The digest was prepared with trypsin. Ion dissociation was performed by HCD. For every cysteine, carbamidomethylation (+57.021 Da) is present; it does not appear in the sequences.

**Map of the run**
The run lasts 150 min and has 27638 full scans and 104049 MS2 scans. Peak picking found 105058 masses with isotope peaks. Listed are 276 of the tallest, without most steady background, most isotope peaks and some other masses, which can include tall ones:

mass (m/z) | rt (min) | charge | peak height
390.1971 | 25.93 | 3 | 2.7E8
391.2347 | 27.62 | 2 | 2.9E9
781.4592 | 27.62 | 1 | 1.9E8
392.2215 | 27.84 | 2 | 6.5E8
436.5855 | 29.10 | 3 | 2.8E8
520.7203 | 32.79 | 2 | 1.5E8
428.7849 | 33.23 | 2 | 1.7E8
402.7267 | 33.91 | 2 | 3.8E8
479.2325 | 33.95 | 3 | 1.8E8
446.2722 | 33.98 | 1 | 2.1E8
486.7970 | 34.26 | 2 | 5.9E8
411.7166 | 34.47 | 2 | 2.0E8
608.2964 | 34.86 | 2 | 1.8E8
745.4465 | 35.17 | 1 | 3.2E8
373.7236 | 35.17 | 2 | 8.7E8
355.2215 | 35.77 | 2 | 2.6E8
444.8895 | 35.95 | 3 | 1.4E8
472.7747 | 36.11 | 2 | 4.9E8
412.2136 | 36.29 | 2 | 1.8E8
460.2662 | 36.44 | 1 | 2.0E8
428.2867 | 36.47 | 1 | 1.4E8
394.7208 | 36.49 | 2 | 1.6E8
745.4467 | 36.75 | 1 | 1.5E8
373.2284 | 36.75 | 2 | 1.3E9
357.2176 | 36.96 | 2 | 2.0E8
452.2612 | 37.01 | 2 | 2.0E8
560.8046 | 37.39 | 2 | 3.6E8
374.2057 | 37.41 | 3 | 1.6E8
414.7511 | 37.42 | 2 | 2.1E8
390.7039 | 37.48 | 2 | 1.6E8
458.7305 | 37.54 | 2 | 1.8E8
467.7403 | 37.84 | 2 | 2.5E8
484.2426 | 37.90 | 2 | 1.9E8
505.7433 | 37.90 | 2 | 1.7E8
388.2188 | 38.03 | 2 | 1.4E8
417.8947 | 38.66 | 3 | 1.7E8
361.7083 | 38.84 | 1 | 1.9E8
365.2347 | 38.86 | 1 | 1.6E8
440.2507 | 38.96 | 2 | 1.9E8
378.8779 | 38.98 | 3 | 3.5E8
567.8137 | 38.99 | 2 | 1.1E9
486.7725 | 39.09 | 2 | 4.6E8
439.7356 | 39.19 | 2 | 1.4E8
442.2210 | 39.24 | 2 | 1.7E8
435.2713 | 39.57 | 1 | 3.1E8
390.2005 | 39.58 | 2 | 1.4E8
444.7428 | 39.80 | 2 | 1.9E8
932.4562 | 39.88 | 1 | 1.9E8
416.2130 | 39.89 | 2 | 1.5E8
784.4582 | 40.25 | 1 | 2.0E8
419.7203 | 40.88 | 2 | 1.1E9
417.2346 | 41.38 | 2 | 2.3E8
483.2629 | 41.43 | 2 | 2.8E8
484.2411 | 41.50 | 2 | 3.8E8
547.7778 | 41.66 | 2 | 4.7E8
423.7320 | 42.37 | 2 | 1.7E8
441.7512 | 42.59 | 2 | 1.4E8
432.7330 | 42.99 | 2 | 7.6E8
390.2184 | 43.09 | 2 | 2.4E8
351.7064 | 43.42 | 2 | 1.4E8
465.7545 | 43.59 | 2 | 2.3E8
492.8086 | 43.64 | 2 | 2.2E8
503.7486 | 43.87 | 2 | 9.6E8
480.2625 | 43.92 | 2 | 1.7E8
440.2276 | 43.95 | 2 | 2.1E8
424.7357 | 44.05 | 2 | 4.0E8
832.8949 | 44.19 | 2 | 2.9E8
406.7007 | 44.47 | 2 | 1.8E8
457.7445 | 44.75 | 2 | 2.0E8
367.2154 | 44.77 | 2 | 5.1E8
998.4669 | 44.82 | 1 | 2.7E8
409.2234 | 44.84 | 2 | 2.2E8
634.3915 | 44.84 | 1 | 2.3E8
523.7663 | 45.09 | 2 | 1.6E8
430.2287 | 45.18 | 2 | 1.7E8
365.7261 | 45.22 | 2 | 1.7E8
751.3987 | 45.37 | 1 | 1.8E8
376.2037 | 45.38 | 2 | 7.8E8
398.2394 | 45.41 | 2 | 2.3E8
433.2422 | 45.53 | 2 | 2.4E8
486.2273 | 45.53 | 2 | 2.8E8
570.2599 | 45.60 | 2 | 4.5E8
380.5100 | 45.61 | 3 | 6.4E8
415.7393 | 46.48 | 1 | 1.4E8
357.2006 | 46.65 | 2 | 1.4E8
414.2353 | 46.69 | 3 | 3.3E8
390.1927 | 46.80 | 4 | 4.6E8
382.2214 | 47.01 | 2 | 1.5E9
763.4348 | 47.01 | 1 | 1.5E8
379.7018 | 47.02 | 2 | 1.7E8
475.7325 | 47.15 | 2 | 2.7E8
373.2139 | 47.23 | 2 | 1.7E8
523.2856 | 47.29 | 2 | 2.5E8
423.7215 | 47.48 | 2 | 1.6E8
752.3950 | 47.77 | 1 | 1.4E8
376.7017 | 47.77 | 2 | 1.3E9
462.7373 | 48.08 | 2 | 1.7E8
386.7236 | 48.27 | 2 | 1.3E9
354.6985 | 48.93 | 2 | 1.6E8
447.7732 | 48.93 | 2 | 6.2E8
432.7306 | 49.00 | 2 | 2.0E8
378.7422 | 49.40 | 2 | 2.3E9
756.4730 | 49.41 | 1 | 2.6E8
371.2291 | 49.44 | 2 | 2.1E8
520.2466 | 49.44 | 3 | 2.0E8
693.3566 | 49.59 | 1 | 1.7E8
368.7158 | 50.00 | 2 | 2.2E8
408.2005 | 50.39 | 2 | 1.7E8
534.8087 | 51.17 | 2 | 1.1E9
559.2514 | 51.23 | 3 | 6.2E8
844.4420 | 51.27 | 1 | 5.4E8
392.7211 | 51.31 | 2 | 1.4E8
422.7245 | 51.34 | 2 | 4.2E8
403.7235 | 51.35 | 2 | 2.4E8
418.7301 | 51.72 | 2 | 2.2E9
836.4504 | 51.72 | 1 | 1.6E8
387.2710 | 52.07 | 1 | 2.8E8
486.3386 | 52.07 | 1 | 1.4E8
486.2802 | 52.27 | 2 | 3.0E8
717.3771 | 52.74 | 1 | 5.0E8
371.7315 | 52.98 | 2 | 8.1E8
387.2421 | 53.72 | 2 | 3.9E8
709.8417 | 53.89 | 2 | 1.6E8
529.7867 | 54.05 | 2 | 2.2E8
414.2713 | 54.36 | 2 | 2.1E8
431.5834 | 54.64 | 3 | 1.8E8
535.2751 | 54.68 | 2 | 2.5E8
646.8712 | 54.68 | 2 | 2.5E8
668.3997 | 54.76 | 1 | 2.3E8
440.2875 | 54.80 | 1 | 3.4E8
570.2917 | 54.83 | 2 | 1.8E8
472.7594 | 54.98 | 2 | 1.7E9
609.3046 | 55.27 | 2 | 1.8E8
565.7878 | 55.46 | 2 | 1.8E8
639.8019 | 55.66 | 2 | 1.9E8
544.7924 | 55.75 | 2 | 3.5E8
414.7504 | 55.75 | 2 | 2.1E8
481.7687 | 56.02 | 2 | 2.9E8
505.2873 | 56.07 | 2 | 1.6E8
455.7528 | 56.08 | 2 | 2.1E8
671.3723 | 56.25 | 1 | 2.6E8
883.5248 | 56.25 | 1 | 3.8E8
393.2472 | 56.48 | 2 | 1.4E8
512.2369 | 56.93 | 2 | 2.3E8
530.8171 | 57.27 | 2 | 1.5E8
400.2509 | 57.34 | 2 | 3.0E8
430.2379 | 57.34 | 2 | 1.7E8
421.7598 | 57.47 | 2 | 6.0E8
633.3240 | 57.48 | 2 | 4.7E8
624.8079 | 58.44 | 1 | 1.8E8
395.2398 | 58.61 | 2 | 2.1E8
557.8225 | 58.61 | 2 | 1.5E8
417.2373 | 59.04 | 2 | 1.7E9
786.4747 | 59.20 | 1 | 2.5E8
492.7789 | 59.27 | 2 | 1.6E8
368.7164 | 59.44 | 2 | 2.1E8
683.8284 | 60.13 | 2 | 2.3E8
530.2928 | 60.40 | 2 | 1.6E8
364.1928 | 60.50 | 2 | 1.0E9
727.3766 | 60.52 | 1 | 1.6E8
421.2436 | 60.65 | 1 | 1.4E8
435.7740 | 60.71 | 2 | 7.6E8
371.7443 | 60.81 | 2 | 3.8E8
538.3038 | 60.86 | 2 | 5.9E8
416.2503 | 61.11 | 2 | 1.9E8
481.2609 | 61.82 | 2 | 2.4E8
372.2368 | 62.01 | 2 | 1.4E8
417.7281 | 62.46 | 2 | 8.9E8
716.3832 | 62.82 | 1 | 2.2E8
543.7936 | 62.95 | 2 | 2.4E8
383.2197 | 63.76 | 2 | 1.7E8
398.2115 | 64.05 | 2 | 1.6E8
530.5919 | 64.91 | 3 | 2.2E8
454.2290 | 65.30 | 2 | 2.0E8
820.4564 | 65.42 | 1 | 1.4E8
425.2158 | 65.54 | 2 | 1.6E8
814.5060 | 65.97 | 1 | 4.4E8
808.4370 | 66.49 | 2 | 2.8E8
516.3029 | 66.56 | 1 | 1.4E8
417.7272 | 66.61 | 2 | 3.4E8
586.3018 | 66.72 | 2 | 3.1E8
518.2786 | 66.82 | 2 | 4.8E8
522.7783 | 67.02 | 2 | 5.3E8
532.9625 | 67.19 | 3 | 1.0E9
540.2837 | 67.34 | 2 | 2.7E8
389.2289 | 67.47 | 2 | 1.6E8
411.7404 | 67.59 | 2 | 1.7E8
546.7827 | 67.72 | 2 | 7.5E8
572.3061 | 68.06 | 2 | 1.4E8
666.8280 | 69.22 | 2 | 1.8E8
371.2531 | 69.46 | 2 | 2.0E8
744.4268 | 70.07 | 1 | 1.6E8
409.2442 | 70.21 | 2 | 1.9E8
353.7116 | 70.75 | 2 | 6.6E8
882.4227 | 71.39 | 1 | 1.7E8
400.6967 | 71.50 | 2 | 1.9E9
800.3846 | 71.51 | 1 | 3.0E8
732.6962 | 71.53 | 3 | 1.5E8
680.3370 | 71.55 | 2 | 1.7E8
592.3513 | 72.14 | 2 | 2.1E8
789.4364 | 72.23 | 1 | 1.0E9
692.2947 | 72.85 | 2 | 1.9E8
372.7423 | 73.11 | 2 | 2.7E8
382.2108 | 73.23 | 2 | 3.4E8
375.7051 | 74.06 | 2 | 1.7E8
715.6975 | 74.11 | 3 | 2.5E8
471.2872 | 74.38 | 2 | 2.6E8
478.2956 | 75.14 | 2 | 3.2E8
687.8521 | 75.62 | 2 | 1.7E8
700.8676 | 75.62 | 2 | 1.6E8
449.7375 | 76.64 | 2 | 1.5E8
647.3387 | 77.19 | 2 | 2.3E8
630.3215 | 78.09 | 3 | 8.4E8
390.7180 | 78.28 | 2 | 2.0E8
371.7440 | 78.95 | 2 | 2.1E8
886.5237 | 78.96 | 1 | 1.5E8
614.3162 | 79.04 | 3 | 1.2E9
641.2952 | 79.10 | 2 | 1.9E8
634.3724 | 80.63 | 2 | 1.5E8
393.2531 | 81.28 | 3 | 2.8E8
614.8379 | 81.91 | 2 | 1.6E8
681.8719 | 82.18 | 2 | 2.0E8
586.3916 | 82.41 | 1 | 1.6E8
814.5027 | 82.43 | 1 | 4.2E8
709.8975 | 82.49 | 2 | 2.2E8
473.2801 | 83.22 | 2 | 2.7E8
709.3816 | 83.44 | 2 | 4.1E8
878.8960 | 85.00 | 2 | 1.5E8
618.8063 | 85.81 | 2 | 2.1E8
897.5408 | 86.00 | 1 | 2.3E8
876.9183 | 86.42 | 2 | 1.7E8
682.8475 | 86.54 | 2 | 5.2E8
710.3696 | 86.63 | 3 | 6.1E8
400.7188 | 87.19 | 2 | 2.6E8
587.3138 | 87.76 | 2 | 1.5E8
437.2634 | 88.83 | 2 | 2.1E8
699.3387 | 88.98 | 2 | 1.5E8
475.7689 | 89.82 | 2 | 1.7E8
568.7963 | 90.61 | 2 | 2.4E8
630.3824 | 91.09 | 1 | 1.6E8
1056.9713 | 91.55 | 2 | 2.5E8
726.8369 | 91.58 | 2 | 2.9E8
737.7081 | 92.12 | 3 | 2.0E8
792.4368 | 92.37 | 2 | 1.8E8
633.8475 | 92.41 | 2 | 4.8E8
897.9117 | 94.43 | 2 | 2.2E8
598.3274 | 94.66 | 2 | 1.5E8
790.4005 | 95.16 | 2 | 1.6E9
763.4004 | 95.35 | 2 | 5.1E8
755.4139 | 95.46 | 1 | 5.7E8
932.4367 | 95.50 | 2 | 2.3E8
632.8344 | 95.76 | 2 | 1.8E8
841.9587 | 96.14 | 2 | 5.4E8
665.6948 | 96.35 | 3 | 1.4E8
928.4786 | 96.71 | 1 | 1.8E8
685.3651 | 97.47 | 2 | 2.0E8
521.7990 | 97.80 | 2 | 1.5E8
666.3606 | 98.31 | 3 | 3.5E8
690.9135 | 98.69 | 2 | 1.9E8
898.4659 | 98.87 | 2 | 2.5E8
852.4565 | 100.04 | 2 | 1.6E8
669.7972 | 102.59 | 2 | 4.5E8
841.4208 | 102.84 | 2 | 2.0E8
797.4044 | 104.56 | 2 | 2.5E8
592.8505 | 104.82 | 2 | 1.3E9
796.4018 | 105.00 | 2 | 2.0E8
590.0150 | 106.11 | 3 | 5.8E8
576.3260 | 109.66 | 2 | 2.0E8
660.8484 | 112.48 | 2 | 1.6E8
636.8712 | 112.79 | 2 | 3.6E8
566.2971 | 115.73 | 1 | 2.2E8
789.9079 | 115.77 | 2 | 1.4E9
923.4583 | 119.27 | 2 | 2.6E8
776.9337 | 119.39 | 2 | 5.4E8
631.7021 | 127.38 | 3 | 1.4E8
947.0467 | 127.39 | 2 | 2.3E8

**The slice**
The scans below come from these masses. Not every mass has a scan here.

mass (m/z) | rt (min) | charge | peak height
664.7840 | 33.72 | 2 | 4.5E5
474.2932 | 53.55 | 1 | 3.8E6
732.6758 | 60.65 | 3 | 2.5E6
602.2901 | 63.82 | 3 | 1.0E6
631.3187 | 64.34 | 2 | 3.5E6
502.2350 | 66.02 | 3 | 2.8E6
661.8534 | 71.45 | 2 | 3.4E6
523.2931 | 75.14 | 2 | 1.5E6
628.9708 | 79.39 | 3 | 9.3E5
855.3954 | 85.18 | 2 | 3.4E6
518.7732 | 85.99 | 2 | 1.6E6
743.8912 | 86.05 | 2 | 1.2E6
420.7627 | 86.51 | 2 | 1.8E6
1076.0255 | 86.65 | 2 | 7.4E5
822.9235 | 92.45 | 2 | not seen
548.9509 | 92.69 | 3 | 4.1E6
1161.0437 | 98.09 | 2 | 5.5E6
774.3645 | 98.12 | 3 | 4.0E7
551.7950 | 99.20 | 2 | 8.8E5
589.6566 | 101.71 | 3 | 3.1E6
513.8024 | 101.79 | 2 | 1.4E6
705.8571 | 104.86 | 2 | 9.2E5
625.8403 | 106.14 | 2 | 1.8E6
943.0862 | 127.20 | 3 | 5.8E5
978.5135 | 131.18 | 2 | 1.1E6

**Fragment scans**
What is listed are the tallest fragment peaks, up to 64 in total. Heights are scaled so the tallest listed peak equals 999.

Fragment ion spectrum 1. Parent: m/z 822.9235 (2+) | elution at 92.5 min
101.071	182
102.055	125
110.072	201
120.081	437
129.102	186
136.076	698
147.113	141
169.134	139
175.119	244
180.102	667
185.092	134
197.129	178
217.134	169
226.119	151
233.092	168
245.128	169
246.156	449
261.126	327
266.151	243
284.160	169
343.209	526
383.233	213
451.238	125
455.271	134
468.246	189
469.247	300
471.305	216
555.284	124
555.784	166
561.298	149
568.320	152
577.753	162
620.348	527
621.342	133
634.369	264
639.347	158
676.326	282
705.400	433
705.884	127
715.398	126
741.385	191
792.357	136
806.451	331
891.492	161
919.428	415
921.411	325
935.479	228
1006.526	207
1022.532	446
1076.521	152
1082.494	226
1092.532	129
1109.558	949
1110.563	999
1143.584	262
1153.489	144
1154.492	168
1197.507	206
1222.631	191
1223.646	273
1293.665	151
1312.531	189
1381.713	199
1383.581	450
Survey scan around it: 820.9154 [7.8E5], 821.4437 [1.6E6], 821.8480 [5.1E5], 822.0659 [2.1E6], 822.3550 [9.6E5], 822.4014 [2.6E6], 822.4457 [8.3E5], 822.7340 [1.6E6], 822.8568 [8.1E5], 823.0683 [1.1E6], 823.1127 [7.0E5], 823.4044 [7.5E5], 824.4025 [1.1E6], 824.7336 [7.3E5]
What each peak is: y_1 +R at 175.119; y_7 at 891.492; y_8 +D at 1006.526; y_9 +H at 1143.584; y_12²⁺ +PQL at 741.385; b_2 +YP at 261.126; b_9-H2O at 1109.558; b_9-H2O²⁺ at 555.284; Imm-Q at 101.071; Imm-E at 102.055; Imm-H at 110.072; Imm-Y at 136.076; b_9-H2O²⁺ M+1 at 555.784; b_9-H2O M+1 at 1110.563
Possible peptides: {"YPQLHDYLPTLER": "moderate, 80%"}

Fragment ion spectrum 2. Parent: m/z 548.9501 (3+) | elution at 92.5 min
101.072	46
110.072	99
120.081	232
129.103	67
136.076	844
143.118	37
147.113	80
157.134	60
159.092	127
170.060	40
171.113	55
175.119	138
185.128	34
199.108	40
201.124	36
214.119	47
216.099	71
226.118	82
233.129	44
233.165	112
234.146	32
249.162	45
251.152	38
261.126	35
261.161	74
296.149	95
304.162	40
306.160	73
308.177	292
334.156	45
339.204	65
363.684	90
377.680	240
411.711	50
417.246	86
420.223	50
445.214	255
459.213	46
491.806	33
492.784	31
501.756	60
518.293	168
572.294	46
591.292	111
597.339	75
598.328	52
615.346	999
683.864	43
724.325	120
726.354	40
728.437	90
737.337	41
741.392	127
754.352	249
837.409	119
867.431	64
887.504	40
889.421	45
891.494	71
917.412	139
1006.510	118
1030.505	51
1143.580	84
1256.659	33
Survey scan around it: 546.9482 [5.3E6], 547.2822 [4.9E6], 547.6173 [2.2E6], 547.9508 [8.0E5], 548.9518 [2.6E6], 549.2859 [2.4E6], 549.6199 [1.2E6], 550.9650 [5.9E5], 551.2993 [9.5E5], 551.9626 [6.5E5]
What each peak is: y_1 +R at 175.119; y_2 +E at 304.162; y_3 +L at 417.246; y_4 +T at 518.293; y_5 +P at 615.346; y_5²⁺ at 308.177; y_6 +L at 728.437; y_7 +Y at 891.494; y_9 +HD at 1143.580; y_9²⁺ at 572.294; y_10 +L at 1256.659; y_12²⁺ +PQ at 741.392; b_2 +YP at 261.126; b_6 at 754.352; b_6²⁺ at 377.680; b_7 +Y at 917.412; b_7²⁺ at 459.213; b_8 +L at 1030.505; y_5-H2O at 597.339; y_11-H2O²⁺ at 683.864; a_2 at 233.129; a_6 at 726.354; a_7 at 889.421; internal PT-CO at 171.113; internal PT at 199.108; internal PQ at 226.118; internal LH at 251.152; internal PQL at 339.204; internal PQLHD at 591.292; Imm-Q at 101.072; Imm-H at 110.072; Imm-Y at 136.076
Possible peptides: {"YPQLHDYLPTLER": "very high, 99%"}

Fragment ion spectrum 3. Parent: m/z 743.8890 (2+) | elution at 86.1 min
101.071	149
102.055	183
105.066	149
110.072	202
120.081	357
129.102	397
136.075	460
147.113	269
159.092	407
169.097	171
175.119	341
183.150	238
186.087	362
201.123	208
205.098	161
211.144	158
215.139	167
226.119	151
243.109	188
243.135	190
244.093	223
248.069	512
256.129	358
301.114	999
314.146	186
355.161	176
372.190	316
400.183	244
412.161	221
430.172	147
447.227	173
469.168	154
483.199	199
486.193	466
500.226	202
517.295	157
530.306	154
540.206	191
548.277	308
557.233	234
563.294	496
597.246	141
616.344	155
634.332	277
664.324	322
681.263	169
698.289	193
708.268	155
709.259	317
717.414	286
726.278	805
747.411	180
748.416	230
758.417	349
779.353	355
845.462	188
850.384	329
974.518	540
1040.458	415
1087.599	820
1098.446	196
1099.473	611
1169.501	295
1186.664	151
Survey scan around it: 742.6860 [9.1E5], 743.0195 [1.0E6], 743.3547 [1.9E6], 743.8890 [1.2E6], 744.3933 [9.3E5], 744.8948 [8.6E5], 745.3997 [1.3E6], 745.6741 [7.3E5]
What each peak is: y_1 +K at 147.113; y_4 +QLE at 517.295; y_6 +SL at 717.414; y_7 +Q at 845.462; y_8 +E at 974.518; y_9 +I at 1087.599; y_10 +V at 1186.664; b_2 +AN at 186.087; b_3 +D at 301.114; b_4 +V at 400.183; y_1-H2O at 129.102; a_4 at 372.190; Imm-Q at 101.071; Imm-E at 102.055
Possible peptides: {"ANDVIEQSLQLEK": "very high, 99%"}

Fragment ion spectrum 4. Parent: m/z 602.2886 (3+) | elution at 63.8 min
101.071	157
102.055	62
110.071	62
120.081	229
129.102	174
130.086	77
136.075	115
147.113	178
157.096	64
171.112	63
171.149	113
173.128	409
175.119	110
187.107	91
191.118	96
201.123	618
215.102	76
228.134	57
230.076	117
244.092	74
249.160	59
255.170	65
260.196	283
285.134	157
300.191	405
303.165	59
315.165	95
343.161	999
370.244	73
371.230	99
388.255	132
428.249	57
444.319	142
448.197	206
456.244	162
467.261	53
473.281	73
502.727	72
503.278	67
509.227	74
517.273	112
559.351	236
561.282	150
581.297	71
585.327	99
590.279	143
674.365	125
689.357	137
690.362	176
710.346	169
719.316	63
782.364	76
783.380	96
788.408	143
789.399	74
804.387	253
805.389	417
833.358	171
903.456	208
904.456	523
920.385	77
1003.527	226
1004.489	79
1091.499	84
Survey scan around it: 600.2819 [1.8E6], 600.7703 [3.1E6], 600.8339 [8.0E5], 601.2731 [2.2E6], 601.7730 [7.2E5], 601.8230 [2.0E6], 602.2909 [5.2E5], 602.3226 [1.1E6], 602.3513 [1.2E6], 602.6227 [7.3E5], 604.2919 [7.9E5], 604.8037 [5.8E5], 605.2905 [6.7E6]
What each peak is: y_1 +K at 147.113; y_5 at 590.279; y_6 +E at 719.316; y_7 +N at 833.358; y_9²⁺ +PS at 509.227; b_2 +FH at 285.134; b_3 +Y at 448.197; b_4 +I at 561.282; b_5 +L at 674.365; b_6 +N at 788.408; y_1-H2O at 129.102; y_1-NH3 at 130.086; Imm-Q at 101.071; Imm-E at 102.055; Imm-H at 110.071; Imm-F at 120.081; Imm-Y at 136.075
Possible peptides: {"FHYILNPSNEGEQEK": "very high, 99%"}

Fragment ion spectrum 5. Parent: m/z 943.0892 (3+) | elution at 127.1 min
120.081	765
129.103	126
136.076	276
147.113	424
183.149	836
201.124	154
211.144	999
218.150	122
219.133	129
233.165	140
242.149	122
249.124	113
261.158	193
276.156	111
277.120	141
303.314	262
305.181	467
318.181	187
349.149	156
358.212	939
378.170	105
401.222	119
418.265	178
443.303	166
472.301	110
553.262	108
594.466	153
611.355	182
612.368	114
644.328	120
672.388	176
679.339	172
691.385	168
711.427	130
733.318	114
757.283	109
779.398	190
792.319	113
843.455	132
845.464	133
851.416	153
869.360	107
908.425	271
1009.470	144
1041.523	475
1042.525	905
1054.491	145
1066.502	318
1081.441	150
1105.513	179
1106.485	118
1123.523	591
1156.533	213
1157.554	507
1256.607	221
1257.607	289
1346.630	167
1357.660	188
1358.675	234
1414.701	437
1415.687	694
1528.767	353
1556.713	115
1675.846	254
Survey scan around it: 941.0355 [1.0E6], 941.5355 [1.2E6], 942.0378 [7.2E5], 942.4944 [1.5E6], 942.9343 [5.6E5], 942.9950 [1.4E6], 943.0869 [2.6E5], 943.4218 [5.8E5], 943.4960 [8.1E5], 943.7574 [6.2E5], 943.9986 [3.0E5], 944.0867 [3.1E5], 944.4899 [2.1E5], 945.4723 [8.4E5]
What each peak is: y_1 +K at 147.113; y_2 +A at 218.150; y_3 +S at 305.181; y_4 +L at 418.265; y_6 +CL at 691.385; y_7 +C at 851.416; y_8 +G at 908.425; y_9 +T at 1009.470; y_10 +G at 1066.502; y_11 +G at 1123.523; b_2 +LQ at 242.149; b_7 at 869.360; y_1-H2O at 129.103; y_2-NH3 at 201.124; y_11-H2O at 1105.513; y_11-NH3 at 1106.485; y_11-H2O²⁺ at 553.262; b_9-H2O at 1081.441; Imm-F at 120.081; Imm-Y at 136.076
Possible peptides: {"LQDDFSYETFETDLGGTGCCLLSAK": "very high, 99%"}

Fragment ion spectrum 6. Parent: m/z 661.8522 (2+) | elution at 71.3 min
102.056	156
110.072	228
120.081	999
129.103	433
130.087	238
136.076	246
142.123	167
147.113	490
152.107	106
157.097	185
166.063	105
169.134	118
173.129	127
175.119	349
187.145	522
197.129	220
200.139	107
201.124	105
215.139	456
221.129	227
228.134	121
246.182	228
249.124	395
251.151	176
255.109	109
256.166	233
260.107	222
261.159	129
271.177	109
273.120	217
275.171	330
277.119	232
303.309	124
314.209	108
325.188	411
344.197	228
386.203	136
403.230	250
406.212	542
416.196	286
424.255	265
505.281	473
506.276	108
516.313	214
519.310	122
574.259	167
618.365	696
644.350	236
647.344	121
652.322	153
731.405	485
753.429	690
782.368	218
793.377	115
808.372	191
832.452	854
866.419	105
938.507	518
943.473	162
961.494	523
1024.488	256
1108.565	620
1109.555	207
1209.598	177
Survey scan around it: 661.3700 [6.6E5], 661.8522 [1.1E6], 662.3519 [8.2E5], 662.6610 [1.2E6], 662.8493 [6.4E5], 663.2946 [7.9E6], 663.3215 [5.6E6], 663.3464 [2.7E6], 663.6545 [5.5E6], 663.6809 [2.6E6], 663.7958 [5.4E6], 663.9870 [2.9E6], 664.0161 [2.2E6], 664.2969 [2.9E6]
What each peak is: y_1 +K at 147.113; y_3 +GA at 275.171; y_4 +Q at 403.230; y_5 +L at 516.313; y_7 +SQ at 731.405; y_8 +T at 832.452; y_9 +E at 961.494; y_10 +F at 1108.565; b_2 +LT at 215.139; y_1-H2O at 129.103; y_1-NH3 at 130.087; y_2-H2O at 200.139; y_2-NH3 at 201.124; y_4-NH3 at 386.203; b_2-H2O at 197.129; b_3-H2O at 344.197; a_2 at 187.145; Imm-E at 102.056; Imm-F at 120.081
Possible peptides: {"LTFETSQLQGAK": "very high, 99%"}

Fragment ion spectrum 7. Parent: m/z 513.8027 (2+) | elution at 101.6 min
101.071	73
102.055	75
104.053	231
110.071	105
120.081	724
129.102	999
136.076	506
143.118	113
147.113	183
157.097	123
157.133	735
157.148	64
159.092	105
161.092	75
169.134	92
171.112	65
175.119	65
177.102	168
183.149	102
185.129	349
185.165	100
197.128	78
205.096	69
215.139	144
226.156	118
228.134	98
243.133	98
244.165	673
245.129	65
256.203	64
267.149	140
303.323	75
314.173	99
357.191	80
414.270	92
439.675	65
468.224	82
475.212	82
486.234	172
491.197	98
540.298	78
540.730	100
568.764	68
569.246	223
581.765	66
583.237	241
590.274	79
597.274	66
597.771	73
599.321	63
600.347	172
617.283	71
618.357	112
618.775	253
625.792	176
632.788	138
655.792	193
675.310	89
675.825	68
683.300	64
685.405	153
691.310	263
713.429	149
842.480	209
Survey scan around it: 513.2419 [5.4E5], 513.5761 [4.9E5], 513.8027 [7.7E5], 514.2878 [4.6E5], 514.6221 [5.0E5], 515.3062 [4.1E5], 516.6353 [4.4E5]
What each peak is: y_1 +K at 147.113; y_2 +P at 244.165; y_4 +GI at 414.270; y_5 +W at 600.347; y_6 +L at 713.429; y_7 +E at 842.480; b_2 +AL at 185.129; b_3 +E at 314.173; y_1-H2O at 129.102; y_2-H2O at 226.156; a_2 at 157.133; internal LWG at 357.191; internal ELWG at 486.234; Imm-E at 102.055; Imm-W at 159.092
Possible peptides: {"ALELWGIPK": "very high, 99%"}

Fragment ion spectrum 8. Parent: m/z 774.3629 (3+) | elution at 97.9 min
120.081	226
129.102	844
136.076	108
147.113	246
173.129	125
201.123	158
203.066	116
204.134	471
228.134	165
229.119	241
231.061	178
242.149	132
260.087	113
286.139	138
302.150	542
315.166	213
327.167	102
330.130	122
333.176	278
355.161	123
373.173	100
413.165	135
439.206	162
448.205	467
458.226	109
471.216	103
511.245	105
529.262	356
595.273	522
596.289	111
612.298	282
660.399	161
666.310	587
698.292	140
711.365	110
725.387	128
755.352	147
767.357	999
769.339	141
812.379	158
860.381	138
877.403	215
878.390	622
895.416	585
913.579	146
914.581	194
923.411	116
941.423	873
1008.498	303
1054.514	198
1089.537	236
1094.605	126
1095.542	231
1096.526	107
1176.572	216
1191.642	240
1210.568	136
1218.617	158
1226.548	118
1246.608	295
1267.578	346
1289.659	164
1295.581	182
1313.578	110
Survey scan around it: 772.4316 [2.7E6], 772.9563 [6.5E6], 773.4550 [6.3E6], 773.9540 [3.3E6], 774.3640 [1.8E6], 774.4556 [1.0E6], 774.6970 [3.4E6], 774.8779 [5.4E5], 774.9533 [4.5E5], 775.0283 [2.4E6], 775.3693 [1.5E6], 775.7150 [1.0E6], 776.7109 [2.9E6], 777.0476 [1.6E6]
What each peak is: y_1 +K at 147.113; y_2 +G at 204.134; y_3 +E at 333.176; y_4 +D at 448.205; y_5 +F at 595.273; y_6 +A at 666.310; y_7 +T at 767.357; y_8 +Q at 895.416; y_9 +L at 1008.498; y_10 +S at 1095.542; y_11 +D at 1210.568; y_12 +G at 1267.578; b_2 +DD at 231.061; b_3 +V at 330.130; b_4 +K at 458.226; b_5 +A at 529.262; b_7 +PE at 755.352; b_8 +G at 812.379; b_9 +E at 941.423; b_9²⁺ at 471.216; b_10 +L at 1054.514; b_12 +GD at 1226.548; b_13 +S at 1313.578; y_1-H2O at 129.102; y_3-H2O at 315.166; y_8-H2O at 877.403; y_8-NH3 at 878.390; y_8-H2O²⁺ at 439.206; b_9-H2O at 923.411; b_13-H2O at 1295.581; a_2 at 203.066; internal SL-CO at 173.129; internal SL at 201.123; internal LQ at 242.149; internal GDS at 260.087; internal LGD at 286.139; internal APEG at 355.161; internal LGDS at 373.173; internal PEGE at 413.165; Imm-F at 120.081
Possible peptides: {"DDVKAPEGELGDSLQTAFDEGK": "very high, 99%"}

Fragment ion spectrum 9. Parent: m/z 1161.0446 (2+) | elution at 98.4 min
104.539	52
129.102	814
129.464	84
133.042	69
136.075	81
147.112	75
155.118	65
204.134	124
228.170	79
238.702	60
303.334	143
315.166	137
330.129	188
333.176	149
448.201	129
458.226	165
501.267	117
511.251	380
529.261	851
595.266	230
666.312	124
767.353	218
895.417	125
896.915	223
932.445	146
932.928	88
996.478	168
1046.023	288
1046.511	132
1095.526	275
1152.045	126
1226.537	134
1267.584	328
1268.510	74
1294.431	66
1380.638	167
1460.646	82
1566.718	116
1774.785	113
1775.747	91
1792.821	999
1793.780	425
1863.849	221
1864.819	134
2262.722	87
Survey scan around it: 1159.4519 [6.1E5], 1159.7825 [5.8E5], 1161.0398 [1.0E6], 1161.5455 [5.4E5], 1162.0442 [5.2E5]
Same neutral mass as scan 8, at another charge. Recurring here: scan 8's y_3, y_4, y_5, y_6, y_7, y_8, y_10 and y_12.
What each peak is: y_1 +K at 147.112; y_2 +G at 204.134; y_3 +E at 333.176; y_4 +D at 448.201; y_5 +F at 595.266; y_6 +A at 666.312; y_7 +T at 767.353; y_8 +Q at 895.417; y_10 +SL at 1095.526; y_12 +GD at 1267.584; y_13 +L at 1380.638; y_15 +GE at 1566.718; y_17 +PE at 1792.821; y_17²⁺ at 896.915; y_18 +A at 1863.849; y_18²⁺ at 932.445; y_19²⁺ +K at 996.478; y_20²⁺ +V at 1046.023; b_3 +DDV at 330.129; b_4 +K at 458.226; b_5 +A at 529.261; b_12 at 1226.537; y_1-H2O at 129.102; y_3-H2O at 315.166; y_17-H2O at 1774.785; b_5-H2O at 511.251; a_5 at 501.267; prec-H2O²⁺ at 1152.045; internal VK at 228.170
Possible peptides: {"DDVKAPEGELGDSLQTAFDEGK": "very high, 99%"}

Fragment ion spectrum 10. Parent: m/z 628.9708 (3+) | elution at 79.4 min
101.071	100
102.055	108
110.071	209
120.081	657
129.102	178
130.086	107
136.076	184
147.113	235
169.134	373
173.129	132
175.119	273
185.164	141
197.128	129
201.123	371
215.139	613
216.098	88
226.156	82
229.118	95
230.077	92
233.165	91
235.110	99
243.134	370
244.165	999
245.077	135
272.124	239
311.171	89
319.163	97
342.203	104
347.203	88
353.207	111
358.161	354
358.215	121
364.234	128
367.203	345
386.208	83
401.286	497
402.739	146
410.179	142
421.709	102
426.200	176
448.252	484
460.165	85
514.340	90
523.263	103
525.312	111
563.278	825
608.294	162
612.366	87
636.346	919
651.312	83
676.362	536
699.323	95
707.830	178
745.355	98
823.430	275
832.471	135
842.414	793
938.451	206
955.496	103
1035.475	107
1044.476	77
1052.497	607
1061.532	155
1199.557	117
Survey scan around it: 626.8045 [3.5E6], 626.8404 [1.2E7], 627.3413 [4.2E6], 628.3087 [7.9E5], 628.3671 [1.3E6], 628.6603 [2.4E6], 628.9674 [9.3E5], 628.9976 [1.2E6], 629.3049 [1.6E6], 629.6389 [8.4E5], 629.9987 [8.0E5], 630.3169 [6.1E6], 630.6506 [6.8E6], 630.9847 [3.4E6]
What each peak is: y_1 +K at 147.113; y_6 at 608.294; y_7 +H at 745.355; y_8 +P at 842.414; y_8²⁺ at 421.709; y_9 +L at 955.496; y_11 +DE at 1199.557; y_13²⁺ +NT at 707.830; b_2 +LE at 243.134; b_3 +D at 358.161; y_1-H2O at 129.102; y_1-NH3 at 130.086; y_13-NH3²⁺ at 699.323; a_2 at 215.139; internal NTDE at 460.165; Imm-E at 102.055; Imm-H at 110.071; Imm-F at 120.081
Possible peptides: {"LEDINTDELPHGGEAFK": "very high, 99%"}

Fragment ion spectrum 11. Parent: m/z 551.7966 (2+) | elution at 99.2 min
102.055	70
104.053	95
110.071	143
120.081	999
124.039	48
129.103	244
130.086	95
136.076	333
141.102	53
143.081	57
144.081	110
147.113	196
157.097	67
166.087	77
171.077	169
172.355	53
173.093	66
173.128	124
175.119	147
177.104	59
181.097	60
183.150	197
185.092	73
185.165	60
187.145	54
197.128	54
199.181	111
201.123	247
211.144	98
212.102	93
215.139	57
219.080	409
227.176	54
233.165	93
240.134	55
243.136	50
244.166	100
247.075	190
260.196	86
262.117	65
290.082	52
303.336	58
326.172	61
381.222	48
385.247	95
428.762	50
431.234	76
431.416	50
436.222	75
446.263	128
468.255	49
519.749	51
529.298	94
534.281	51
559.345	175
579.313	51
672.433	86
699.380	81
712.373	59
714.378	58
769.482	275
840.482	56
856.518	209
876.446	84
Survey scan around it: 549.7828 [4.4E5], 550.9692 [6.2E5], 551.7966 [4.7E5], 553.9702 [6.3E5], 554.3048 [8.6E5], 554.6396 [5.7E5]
What each peak is: y_1 +K at 147.113; y_2 +L at 260.196; y_4 +GE at 446.263; y_5 +L at 559.345; y_6 +I at 672.433; y_7 +P at 769.482; y_7²⁺ at 385.247; y_8 +S at 856.518; y_8²⁺ at 428.762; b_2 +DM at 247.075; y_1-H2O at 129.103; y_1-NH3 at 130.086; a_2 at 219.080; Imm-E at 102.055; Imm-M at 104.053
Possible peptides: {"DMSPILGELK": "very high, 99%"}

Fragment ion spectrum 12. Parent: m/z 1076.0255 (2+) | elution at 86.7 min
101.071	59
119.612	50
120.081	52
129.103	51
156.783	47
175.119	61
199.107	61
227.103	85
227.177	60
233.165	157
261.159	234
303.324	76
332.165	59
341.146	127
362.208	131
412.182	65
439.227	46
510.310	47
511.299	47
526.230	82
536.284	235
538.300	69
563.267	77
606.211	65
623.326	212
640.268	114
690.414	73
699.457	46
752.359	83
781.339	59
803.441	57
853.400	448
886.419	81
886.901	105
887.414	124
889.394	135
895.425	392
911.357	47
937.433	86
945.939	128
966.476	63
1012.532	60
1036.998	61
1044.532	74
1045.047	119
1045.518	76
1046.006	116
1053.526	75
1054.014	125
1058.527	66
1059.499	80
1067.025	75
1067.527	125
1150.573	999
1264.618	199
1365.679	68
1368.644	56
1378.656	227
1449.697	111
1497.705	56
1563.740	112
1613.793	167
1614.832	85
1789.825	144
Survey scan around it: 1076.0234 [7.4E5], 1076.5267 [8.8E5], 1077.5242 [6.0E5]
What each peak is: y_1 +R at 175.119; y_3 +YT at 439.227; y_4 +P at 536.284; y_5 +S at 623.326; y_6 +E at 752.359; y_7 +T at 853.400; y_8 +I at 966.476; y_9 +S at 1053.526; y_10 +P at 1150.573; y_11 +N at 1264.618; y_12 +N at 1378.656; y_13 +A at 1449.697; y_14 +N at 1563.740; y_16 +PE at 1789.825; y_16²⁺ at 895.425; y_17²⁺ +T at 945.939; b_2 +FL at 261.159; b_3 +T at 362.208; b_8 at 887.414; y_16-H2O²⁺ at 886.419; y_16-NH3²⁺ at 886.901; y_17-NH3²⁺ at 937.433; a_2 at 233.165; prec-H2O²⁺ at 1067.025; prec-NH3²⁺ at 1067.527; internal TP at 199.107; internal PE at 227.103; internal PEN at 341.146; internal PENA at 412.182; internal PENANN at 640.268; Imm-F at 120.081
Possible peptides: {"FLTPENANNPSITESPYTR": "very high, 99%"}

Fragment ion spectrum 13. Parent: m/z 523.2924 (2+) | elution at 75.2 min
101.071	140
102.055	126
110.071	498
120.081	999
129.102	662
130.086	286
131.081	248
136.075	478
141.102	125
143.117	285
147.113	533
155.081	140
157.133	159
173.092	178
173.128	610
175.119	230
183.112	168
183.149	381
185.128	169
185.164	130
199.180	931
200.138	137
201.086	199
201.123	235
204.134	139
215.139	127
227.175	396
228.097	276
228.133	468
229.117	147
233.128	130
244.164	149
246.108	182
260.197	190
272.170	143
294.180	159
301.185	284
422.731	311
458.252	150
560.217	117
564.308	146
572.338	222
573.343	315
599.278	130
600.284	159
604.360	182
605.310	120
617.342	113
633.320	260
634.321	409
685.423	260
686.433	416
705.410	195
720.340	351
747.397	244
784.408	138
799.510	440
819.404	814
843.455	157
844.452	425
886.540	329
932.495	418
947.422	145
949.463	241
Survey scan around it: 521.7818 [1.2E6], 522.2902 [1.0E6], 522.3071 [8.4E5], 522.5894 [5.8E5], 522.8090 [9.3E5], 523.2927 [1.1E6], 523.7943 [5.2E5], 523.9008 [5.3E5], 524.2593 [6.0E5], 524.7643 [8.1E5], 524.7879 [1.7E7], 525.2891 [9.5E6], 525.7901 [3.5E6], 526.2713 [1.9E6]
What each peak is: y_1 +K at 147.113; y_2 +L at 260.197; y_5 +ETD at 605.310; y_6 +D at 720.340; y_7 +V at 819.404; y_8 +L at 932.495; b_2 +LL at 227.175; y_1-H2O at 129.102; y_1-NH3 at 130.086; a_2 at 199.180; Imm-E at 102.055
Possible peptides: {"LLVDETDLK": "very high, 99%"}

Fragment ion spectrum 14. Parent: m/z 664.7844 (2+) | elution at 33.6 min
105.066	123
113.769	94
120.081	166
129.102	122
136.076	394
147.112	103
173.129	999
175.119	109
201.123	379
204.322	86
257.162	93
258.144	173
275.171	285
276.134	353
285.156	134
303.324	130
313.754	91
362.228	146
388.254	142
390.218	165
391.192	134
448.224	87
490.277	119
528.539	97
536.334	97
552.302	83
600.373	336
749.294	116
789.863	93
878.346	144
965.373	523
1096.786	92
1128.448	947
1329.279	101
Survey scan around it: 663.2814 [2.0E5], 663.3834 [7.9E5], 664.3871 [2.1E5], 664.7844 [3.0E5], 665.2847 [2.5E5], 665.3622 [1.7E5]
What each peak is: y_1 +R at 175.119; y_3 +SE at 391.192; y_6 +NED at 749.294; y_7 +E at 878.346; y_8 +S at 965.373; y_9 +Y at 1128.448; b_2 +TV at 201.123; a_2 at 173.129; Imm-Y at 136.076
Possible peptides: {"TVYSENEDSER": "very high, 99%"}

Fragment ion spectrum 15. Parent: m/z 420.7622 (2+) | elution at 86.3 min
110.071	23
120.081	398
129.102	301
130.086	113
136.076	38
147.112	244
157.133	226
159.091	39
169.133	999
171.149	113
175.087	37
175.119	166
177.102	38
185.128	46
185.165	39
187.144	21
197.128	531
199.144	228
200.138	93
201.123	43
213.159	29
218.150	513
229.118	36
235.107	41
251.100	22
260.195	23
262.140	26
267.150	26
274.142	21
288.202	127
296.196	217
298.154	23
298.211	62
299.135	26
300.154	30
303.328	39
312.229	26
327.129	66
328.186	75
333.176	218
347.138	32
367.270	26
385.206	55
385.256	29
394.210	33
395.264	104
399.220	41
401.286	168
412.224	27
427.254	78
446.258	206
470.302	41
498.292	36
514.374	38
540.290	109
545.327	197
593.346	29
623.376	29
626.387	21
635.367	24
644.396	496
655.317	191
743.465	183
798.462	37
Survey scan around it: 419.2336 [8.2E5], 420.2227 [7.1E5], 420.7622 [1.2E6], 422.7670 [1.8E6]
What each peak is: y_1 +K at 147.112; y_2 +A at 218.150; y_3 +D at 333.176; y_4 +I at 446.258; y_5 +V at 545.327; y_6 +V at 644.396; y_7 +V at 743.465; b_2 +PV at 197.128; b_3 +V at 296.196; b_4 +V at 395.264; b_6 +ID at 623.376; y_1-H2O at 129.102; y_1-NH3 at 130.086; y_2-H2O at 200.138; y_2-NH3 at 201.123; y_6-H2O at 626.387; a_2 at 169.133; a_4 at 367.270; internal VV-CO at 171.149; internal VI-CO at 185.165; internal VV at 199.144; internal VI at 213.159; internal ID at 229.118; internal VVV at 298.211; internal IDA at 300.154; internal VVI at 312.229; internal VID at 328.186; internal VIDA at 399.220; internal VVID at 427.254
Possible peptides: {"PVVVIDAK": "very high, 99%"}

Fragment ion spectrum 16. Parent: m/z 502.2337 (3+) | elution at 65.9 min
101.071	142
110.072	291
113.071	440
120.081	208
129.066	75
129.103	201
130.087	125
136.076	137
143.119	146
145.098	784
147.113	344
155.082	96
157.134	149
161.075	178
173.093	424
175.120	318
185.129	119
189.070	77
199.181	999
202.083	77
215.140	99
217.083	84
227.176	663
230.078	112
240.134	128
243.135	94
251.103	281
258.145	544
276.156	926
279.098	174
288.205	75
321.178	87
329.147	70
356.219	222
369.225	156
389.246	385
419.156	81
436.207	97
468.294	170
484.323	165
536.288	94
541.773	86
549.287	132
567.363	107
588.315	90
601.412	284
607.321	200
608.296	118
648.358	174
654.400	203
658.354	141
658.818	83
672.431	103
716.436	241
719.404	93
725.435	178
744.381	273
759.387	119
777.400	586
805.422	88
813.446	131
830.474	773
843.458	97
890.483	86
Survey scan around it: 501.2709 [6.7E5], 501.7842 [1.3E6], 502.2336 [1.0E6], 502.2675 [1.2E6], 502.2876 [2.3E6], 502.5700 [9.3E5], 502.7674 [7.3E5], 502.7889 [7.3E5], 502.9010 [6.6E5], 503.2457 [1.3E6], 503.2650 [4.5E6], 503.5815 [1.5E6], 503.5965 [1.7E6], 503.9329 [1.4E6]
What each peak is: y_1 +R at 175.120; y_4 +FVD at 536.288; y_5 +A at 607.321; y_6 +H at 744.381; y_7 +V at 843.458; y_10²⁺ +DEQ at 608.296; y_11²⁺ +T at 658.818; b_2 +GM at 189.070; y_9-H2O²⁺ at 541.773; a_2 at 161.075; Imm-Q at 101.071; Imm-H at 110.072; Imm-F at 120.081
Possible peptides: {"GMTDEQVHAFVDR": "high, 90%"}

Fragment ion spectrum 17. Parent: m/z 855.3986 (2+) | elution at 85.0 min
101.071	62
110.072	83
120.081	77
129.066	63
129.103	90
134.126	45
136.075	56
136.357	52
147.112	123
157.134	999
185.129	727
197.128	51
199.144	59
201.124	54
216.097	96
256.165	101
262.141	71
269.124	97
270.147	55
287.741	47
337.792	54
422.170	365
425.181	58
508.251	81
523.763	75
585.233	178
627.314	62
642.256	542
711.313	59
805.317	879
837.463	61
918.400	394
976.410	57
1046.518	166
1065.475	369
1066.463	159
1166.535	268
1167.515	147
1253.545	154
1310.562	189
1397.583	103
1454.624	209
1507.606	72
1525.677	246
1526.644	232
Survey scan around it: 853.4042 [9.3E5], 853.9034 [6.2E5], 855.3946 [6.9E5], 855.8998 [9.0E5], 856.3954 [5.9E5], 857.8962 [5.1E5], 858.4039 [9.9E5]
What each peak is: y_1 +K at 147.112; y_2 +D at 262.141; y_3 +C at 422.170; y_4 +Y at 585.233; y_5 +G at 642.256; y_6 +Y at 805.317; y_7 +I at 918.400; y_8 +F at 1065.475; y_10 +ST at 1253.545; y_11 +G at 1310.562; y_13 +GS at 1454.624; y_14 +A at 1525.677; b_2 +AI at 185.129; b_3 +A at 256.165; y_1-H2O at 129.103; b_8-H2O at 627.314; a_2 at 157.134; internal AG-CO at 101.071; internal AG at 129.066; internal AGS at 216.097; Imm-F at 120.081; Imm-Y at 136.075
Possible peptides: {"AIAGSGSTFIYGYCDK": "very high, 99%"}

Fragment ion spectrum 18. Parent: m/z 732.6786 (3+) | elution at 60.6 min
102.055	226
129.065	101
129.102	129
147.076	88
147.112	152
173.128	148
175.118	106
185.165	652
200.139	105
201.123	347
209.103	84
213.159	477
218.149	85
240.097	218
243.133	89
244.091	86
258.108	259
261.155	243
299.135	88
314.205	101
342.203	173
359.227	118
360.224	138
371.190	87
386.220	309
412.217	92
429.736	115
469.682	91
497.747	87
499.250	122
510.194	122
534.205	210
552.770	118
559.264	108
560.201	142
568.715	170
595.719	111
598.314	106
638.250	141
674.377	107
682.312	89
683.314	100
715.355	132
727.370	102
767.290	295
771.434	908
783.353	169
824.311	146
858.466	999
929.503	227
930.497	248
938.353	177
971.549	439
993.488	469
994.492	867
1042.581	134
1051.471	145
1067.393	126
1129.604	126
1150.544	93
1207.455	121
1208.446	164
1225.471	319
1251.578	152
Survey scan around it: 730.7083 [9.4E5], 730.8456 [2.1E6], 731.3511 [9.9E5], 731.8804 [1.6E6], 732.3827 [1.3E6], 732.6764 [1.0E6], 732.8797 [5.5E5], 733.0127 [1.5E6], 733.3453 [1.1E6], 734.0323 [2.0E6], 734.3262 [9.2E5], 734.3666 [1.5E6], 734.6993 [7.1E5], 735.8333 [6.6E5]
What each peak is: y_1 +K at 147.112; y_2 +N at 261.155; y_3 +V at 360.224; y_6 +SNL at 674.377; y_7 +P at 771.434; y_7²⁺ at 386.220; y_8 +S at 858.466; y_8²⁺ at 429.736; y_9 +I at 971.549; y_10 +A at 1042.581; y_11 +S at 1129.604; y_14²⁺ +GNE at 715.355; b_2 +NE at 244.091; b_4 +HE at 510.194; b_6 +GA at 638.250; b_7 +E at 767.290; b_8 +G at 824.311; b_9 +N at 938.353; b_9²⁺ at 469.682; b_10 +E at 1067.393; b_10²⁺ at 534.205; b_12 +SA at 1225.471; y_1-H2O at 129.102; b_11-H2O²⁺ at 568.715; b_12-H2O at 1207.455; b_12-NH3 at 1208.446; internal GA at 129.065; internal IS-CO at 173.128; internal LV-CO at 185.165; internal IS at 201.123; internal LV at 213.159; internal EGA-H2O at 240.097; internal EGA at 258.108; internal PSN at 299.135; internal PSNL at 412.217; Imm-E at 102.055
Possible peptides: {"NEHEGAEGNESAISPSNLVNK": "very high, 99%"}

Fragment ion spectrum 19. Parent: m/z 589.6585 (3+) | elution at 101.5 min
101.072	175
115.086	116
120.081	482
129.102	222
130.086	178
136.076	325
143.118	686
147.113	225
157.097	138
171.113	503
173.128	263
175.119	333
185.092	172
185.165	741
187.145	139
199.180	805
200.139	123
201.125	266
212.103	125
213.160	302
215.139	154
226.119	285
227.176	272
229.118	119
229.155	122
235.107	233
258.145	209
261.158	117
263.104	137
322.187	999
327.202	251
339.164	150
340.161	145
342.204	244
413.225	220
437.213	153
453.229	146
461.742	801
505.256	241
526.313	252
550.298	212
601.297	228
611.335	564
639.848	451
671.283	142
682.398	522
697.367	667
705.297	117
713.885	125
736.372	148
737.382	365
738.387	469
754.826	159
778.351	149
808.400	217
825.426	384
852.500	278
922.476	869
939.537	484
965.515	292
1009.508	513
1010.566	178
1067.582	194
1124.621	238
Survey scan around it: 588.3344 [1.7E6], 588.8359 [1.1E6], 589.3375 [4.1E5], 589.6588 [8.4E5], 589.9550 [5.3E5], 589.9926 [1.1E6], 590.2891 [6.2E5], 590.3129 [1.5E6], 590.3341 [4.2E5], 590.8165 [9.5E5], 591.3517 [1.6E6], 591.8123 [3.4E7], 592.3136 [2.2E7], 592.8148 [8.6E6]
What each peak is: y_1 +R at 175.119; y_3 +TH at 413.225; y_4 +L at 526.313; y_6 +GV at 682.398; y_8 +GL at 852.500; y_9 +S at 939.537; y_10 +A at 1010.566; y_11 +G at 1067.582; y_12 +G at 1124.621; y_13²⁺ +P at 611.335; y_14²⁺ +G at 639.848; b_2 +IL at 227.176; b_3 +D at 342.204; a_2 at 199.180; internal GPG at 212.103; internal SGL at 258.145; internal GLGV at 327.202; Imm-F at 120.081
Possible peptides: {"ILDFGPGGASGLGVLTHR": "very high, 99%"}

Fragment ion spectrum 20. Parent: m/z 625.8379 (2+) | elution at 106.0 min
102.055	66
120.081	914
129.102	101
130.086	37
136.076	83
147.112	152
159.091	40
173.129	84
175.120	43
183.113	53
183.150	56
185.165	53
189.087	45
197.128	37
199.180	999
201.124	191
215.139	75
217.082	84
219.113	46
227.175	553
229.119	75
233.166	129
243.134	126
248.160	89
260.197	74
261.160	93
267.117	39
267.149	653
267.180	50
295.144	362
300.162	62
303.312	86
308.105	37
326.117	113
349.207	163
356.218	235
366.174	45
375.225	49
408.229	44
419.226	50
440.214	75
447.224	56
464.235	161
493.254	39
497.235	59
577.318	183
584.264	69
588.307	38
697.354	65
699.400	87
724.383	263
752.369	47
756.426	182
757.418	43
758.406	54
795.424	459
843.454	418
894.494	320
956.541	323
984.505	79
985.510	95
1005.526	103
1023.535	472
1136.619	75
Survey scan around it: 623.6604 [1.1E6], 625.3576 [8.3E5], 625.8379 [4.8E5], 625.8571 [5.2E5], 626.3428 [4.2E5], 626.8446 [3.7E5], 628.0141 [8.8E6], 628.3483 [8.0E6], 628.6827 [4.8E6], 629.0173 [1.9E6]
What each peak is: y_1 +K at 147.112; y_2 +I at 260.197; y_3 +D at 375.225; y_6 +PNL at 699.400; y_7 +G at 756.426; y_8 +S at 843.454; y_9 +L at 956.541; b_2 +FF at 295.144; b_3 +L at 408.229; y_1-H2O at 129.102; y_1-NH3 at 130.086; a_2 at 267.149; internal PNLD at 440.214; Imm-F at 120.081
Possible peptides: {"FFLSGPNLDIK": "high, 90%"}

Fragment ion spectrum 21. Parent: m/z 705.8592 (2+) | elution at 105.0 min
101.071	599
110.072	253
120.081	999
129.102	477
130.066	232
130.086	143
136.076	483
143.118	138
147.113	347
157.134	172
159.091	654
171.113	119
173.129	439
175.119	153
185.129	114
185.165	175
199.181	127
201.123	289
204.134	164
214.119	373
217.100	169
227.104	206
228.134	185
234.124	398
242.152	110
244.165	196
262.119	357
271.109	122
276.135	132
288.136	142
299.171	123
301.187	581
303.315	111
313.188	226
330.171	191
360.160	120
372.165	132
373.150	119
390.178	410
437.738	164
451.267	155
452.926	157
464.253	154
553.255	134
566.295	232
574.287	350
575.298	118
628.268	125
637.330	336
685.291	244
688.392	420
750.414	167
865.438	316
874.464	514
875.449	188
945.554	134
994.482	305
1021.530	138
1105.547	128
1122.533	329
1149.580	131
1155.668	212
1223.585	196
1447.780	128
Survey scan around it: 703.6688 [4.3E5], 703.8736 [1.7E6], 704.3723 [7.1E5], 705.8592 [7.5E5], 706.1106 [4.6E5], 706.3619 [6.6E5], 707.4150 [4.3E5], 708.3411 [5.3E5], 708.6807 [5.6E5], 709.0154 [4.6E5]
What each peak is: y_1 +K at 147.113; y_2 +G at 204.134; y_3 +P at 301.187; y_4 +Y at 464.253; y_8 at 874.464; y_8²⁺ at 437.738; y_9 +F at 1021.530; y_10 +Q at 1149.580; y_10²⁺ at 575.298; b_2 +NF at 262.119; b_3 +Q at 390.178; y_1-H2O at 129.102; y_1-NH3 at 130.086; y_10-H2O²⁺ at 566.295; b_3-H2O at 372.165; b_3-NH3 at 373.150; a_2 at 234.124; internal PEIAY at 574.287; Imm-Q at 101.071; Imm-F at 120.081; Imm-Y at 136.076
Possible peptides: {"NFQFPEIAYPGK": "very high, 99%"}

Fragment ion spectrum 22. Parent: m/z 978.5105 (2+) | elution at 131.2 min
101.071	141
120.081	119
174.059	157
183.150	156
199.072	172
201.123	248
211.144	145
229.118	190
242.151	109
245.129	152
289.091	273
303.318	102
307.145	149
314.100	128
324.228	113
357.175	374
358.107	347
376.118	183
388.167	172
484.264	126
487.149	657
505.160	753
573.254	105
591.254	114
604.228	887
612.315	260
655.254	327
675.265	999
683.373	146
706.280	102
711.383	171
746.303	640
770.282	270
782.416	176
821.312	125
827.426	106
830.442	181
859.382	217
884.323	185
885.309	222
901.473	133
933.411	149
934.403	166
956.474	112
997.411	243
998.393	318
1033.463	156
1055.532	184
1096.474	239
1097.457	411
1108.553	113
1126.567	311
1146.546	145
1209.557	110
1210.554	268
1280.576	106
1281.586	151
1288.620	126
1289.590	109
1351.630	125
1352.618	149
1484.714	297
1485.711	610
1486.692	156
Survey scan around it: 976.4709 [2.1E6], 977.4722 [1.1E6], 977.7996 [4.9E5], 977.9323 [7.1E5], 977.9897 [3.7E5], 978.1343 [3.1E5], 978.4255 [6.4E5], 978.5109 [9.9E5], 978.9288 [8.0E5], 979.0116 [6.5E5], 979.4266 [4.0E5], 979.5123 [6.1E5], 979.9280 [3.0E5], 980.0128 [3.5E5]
What each peak is: y_8 at 830.442; y_9 +A at 901.473; b_2 +IQ at 242.151; b_8 at 827.426; b_9 +E at 956.474; b_10 +V at 1055.532; b_11 +A at 1126.567; y_2-H2O at 201.123; b_11-H2O at 1108.553; Imm-Q at 101.071
Possible peptides: {"IQQGTDLAEVAPILCAGVT": "high, 85%"}

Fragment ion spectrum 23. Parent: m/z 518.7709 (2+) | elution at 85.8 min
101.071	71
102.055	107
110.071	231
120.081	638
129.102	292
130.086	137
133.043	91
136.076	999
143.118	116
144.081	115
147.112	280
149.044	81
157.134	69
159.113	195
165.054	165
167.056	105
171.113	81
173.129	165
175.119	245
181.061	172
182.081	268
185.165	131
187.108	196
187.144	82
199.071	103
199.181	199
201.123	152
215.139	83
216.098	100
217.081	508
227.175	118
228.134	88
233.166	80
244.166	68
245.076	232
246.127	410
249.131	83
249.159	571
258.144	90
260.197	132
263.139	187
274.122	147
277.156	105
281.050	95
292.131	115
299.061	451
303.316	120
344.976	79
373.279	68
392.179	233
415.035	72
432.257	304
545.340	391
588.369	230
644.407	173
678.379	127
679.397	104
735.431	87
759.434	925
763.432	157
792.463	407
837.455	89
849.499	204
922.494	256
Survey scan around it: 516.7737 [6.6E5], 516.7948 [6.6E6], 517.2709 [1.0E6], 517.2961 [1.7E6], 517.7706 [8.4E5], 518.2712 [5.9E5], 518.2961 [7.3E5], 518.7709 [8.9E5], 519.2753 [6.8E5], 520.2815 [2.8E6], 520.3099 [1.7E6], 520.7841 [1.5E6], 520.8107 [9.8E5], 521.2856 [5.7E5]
What each peak is: y_1 +K at 147.112; y_2 +L at 260.197; y_3 +I at 373.279; y_5 +SQ at 588.369; y_6 +F at 735.431; y_7 +G at 792.463; b_2 +DE at 245.076; y_1-H2O at 129.102; y_1-NH3 at 130.086; a_2 at 217.081; internal GFS at 292.131; Imm-Q at 101.071; Imm-E at 102.055; Imm-F at 120.081
Possible peptides: {"DEGFSQILK": "very high, 99%"}

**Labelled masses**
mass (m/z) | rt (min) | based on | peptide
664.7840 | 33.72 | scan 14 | TVYSENEDSER
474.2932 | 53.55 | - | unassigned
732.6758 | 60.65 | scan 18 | NEHEGAEGNESAISPSNLVNK
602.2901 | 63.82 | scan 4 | FHYILNPSNEGEQEK
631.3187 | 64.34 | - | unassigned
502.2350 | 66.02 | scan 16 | GMTDEQVHAFVDR
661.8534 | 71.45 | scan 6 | LTFETSQLQGAK
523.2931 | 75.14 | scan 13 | LLVDETDLK
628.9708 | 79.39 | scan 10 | LEDINTDELPHGGEAFK
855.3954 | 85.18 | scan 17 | AIAGSGSTFIYGYCDK
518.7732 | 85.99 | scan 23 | DEGFSQILK
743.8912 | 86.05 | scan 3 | ANDVIEQSLQLEK
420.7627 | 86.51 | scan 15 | PVVVIDAK
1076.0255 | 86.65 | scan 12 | FLTPENANNPSITESPYTR
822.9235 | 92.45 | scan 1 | YPQLHDYLPTLER (uncertain)
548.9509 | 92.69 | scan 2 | YPQLHDYLPTLER
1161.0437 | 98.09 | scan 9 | DDVKAPEGELGDSLQTAFDEGK
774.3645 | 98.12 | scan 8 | DDVKAPEGELGDSLQTAFDEGK
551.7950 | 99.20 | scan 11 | DMSPILGELK
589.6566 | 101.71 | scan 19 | ILDFGPGGASGLGVLTHR
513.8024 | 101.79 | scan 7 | ALELWGIPK
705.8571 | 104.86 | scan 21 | NFQFPEIAYPGK
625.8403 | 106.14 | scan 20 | FFLSGPNLDIK
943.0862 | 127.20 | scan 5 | LQDDFSYETFETDLGGTGCCLLSAK
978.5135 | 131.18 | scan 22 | IQQGTDLAEVAPILCAGVT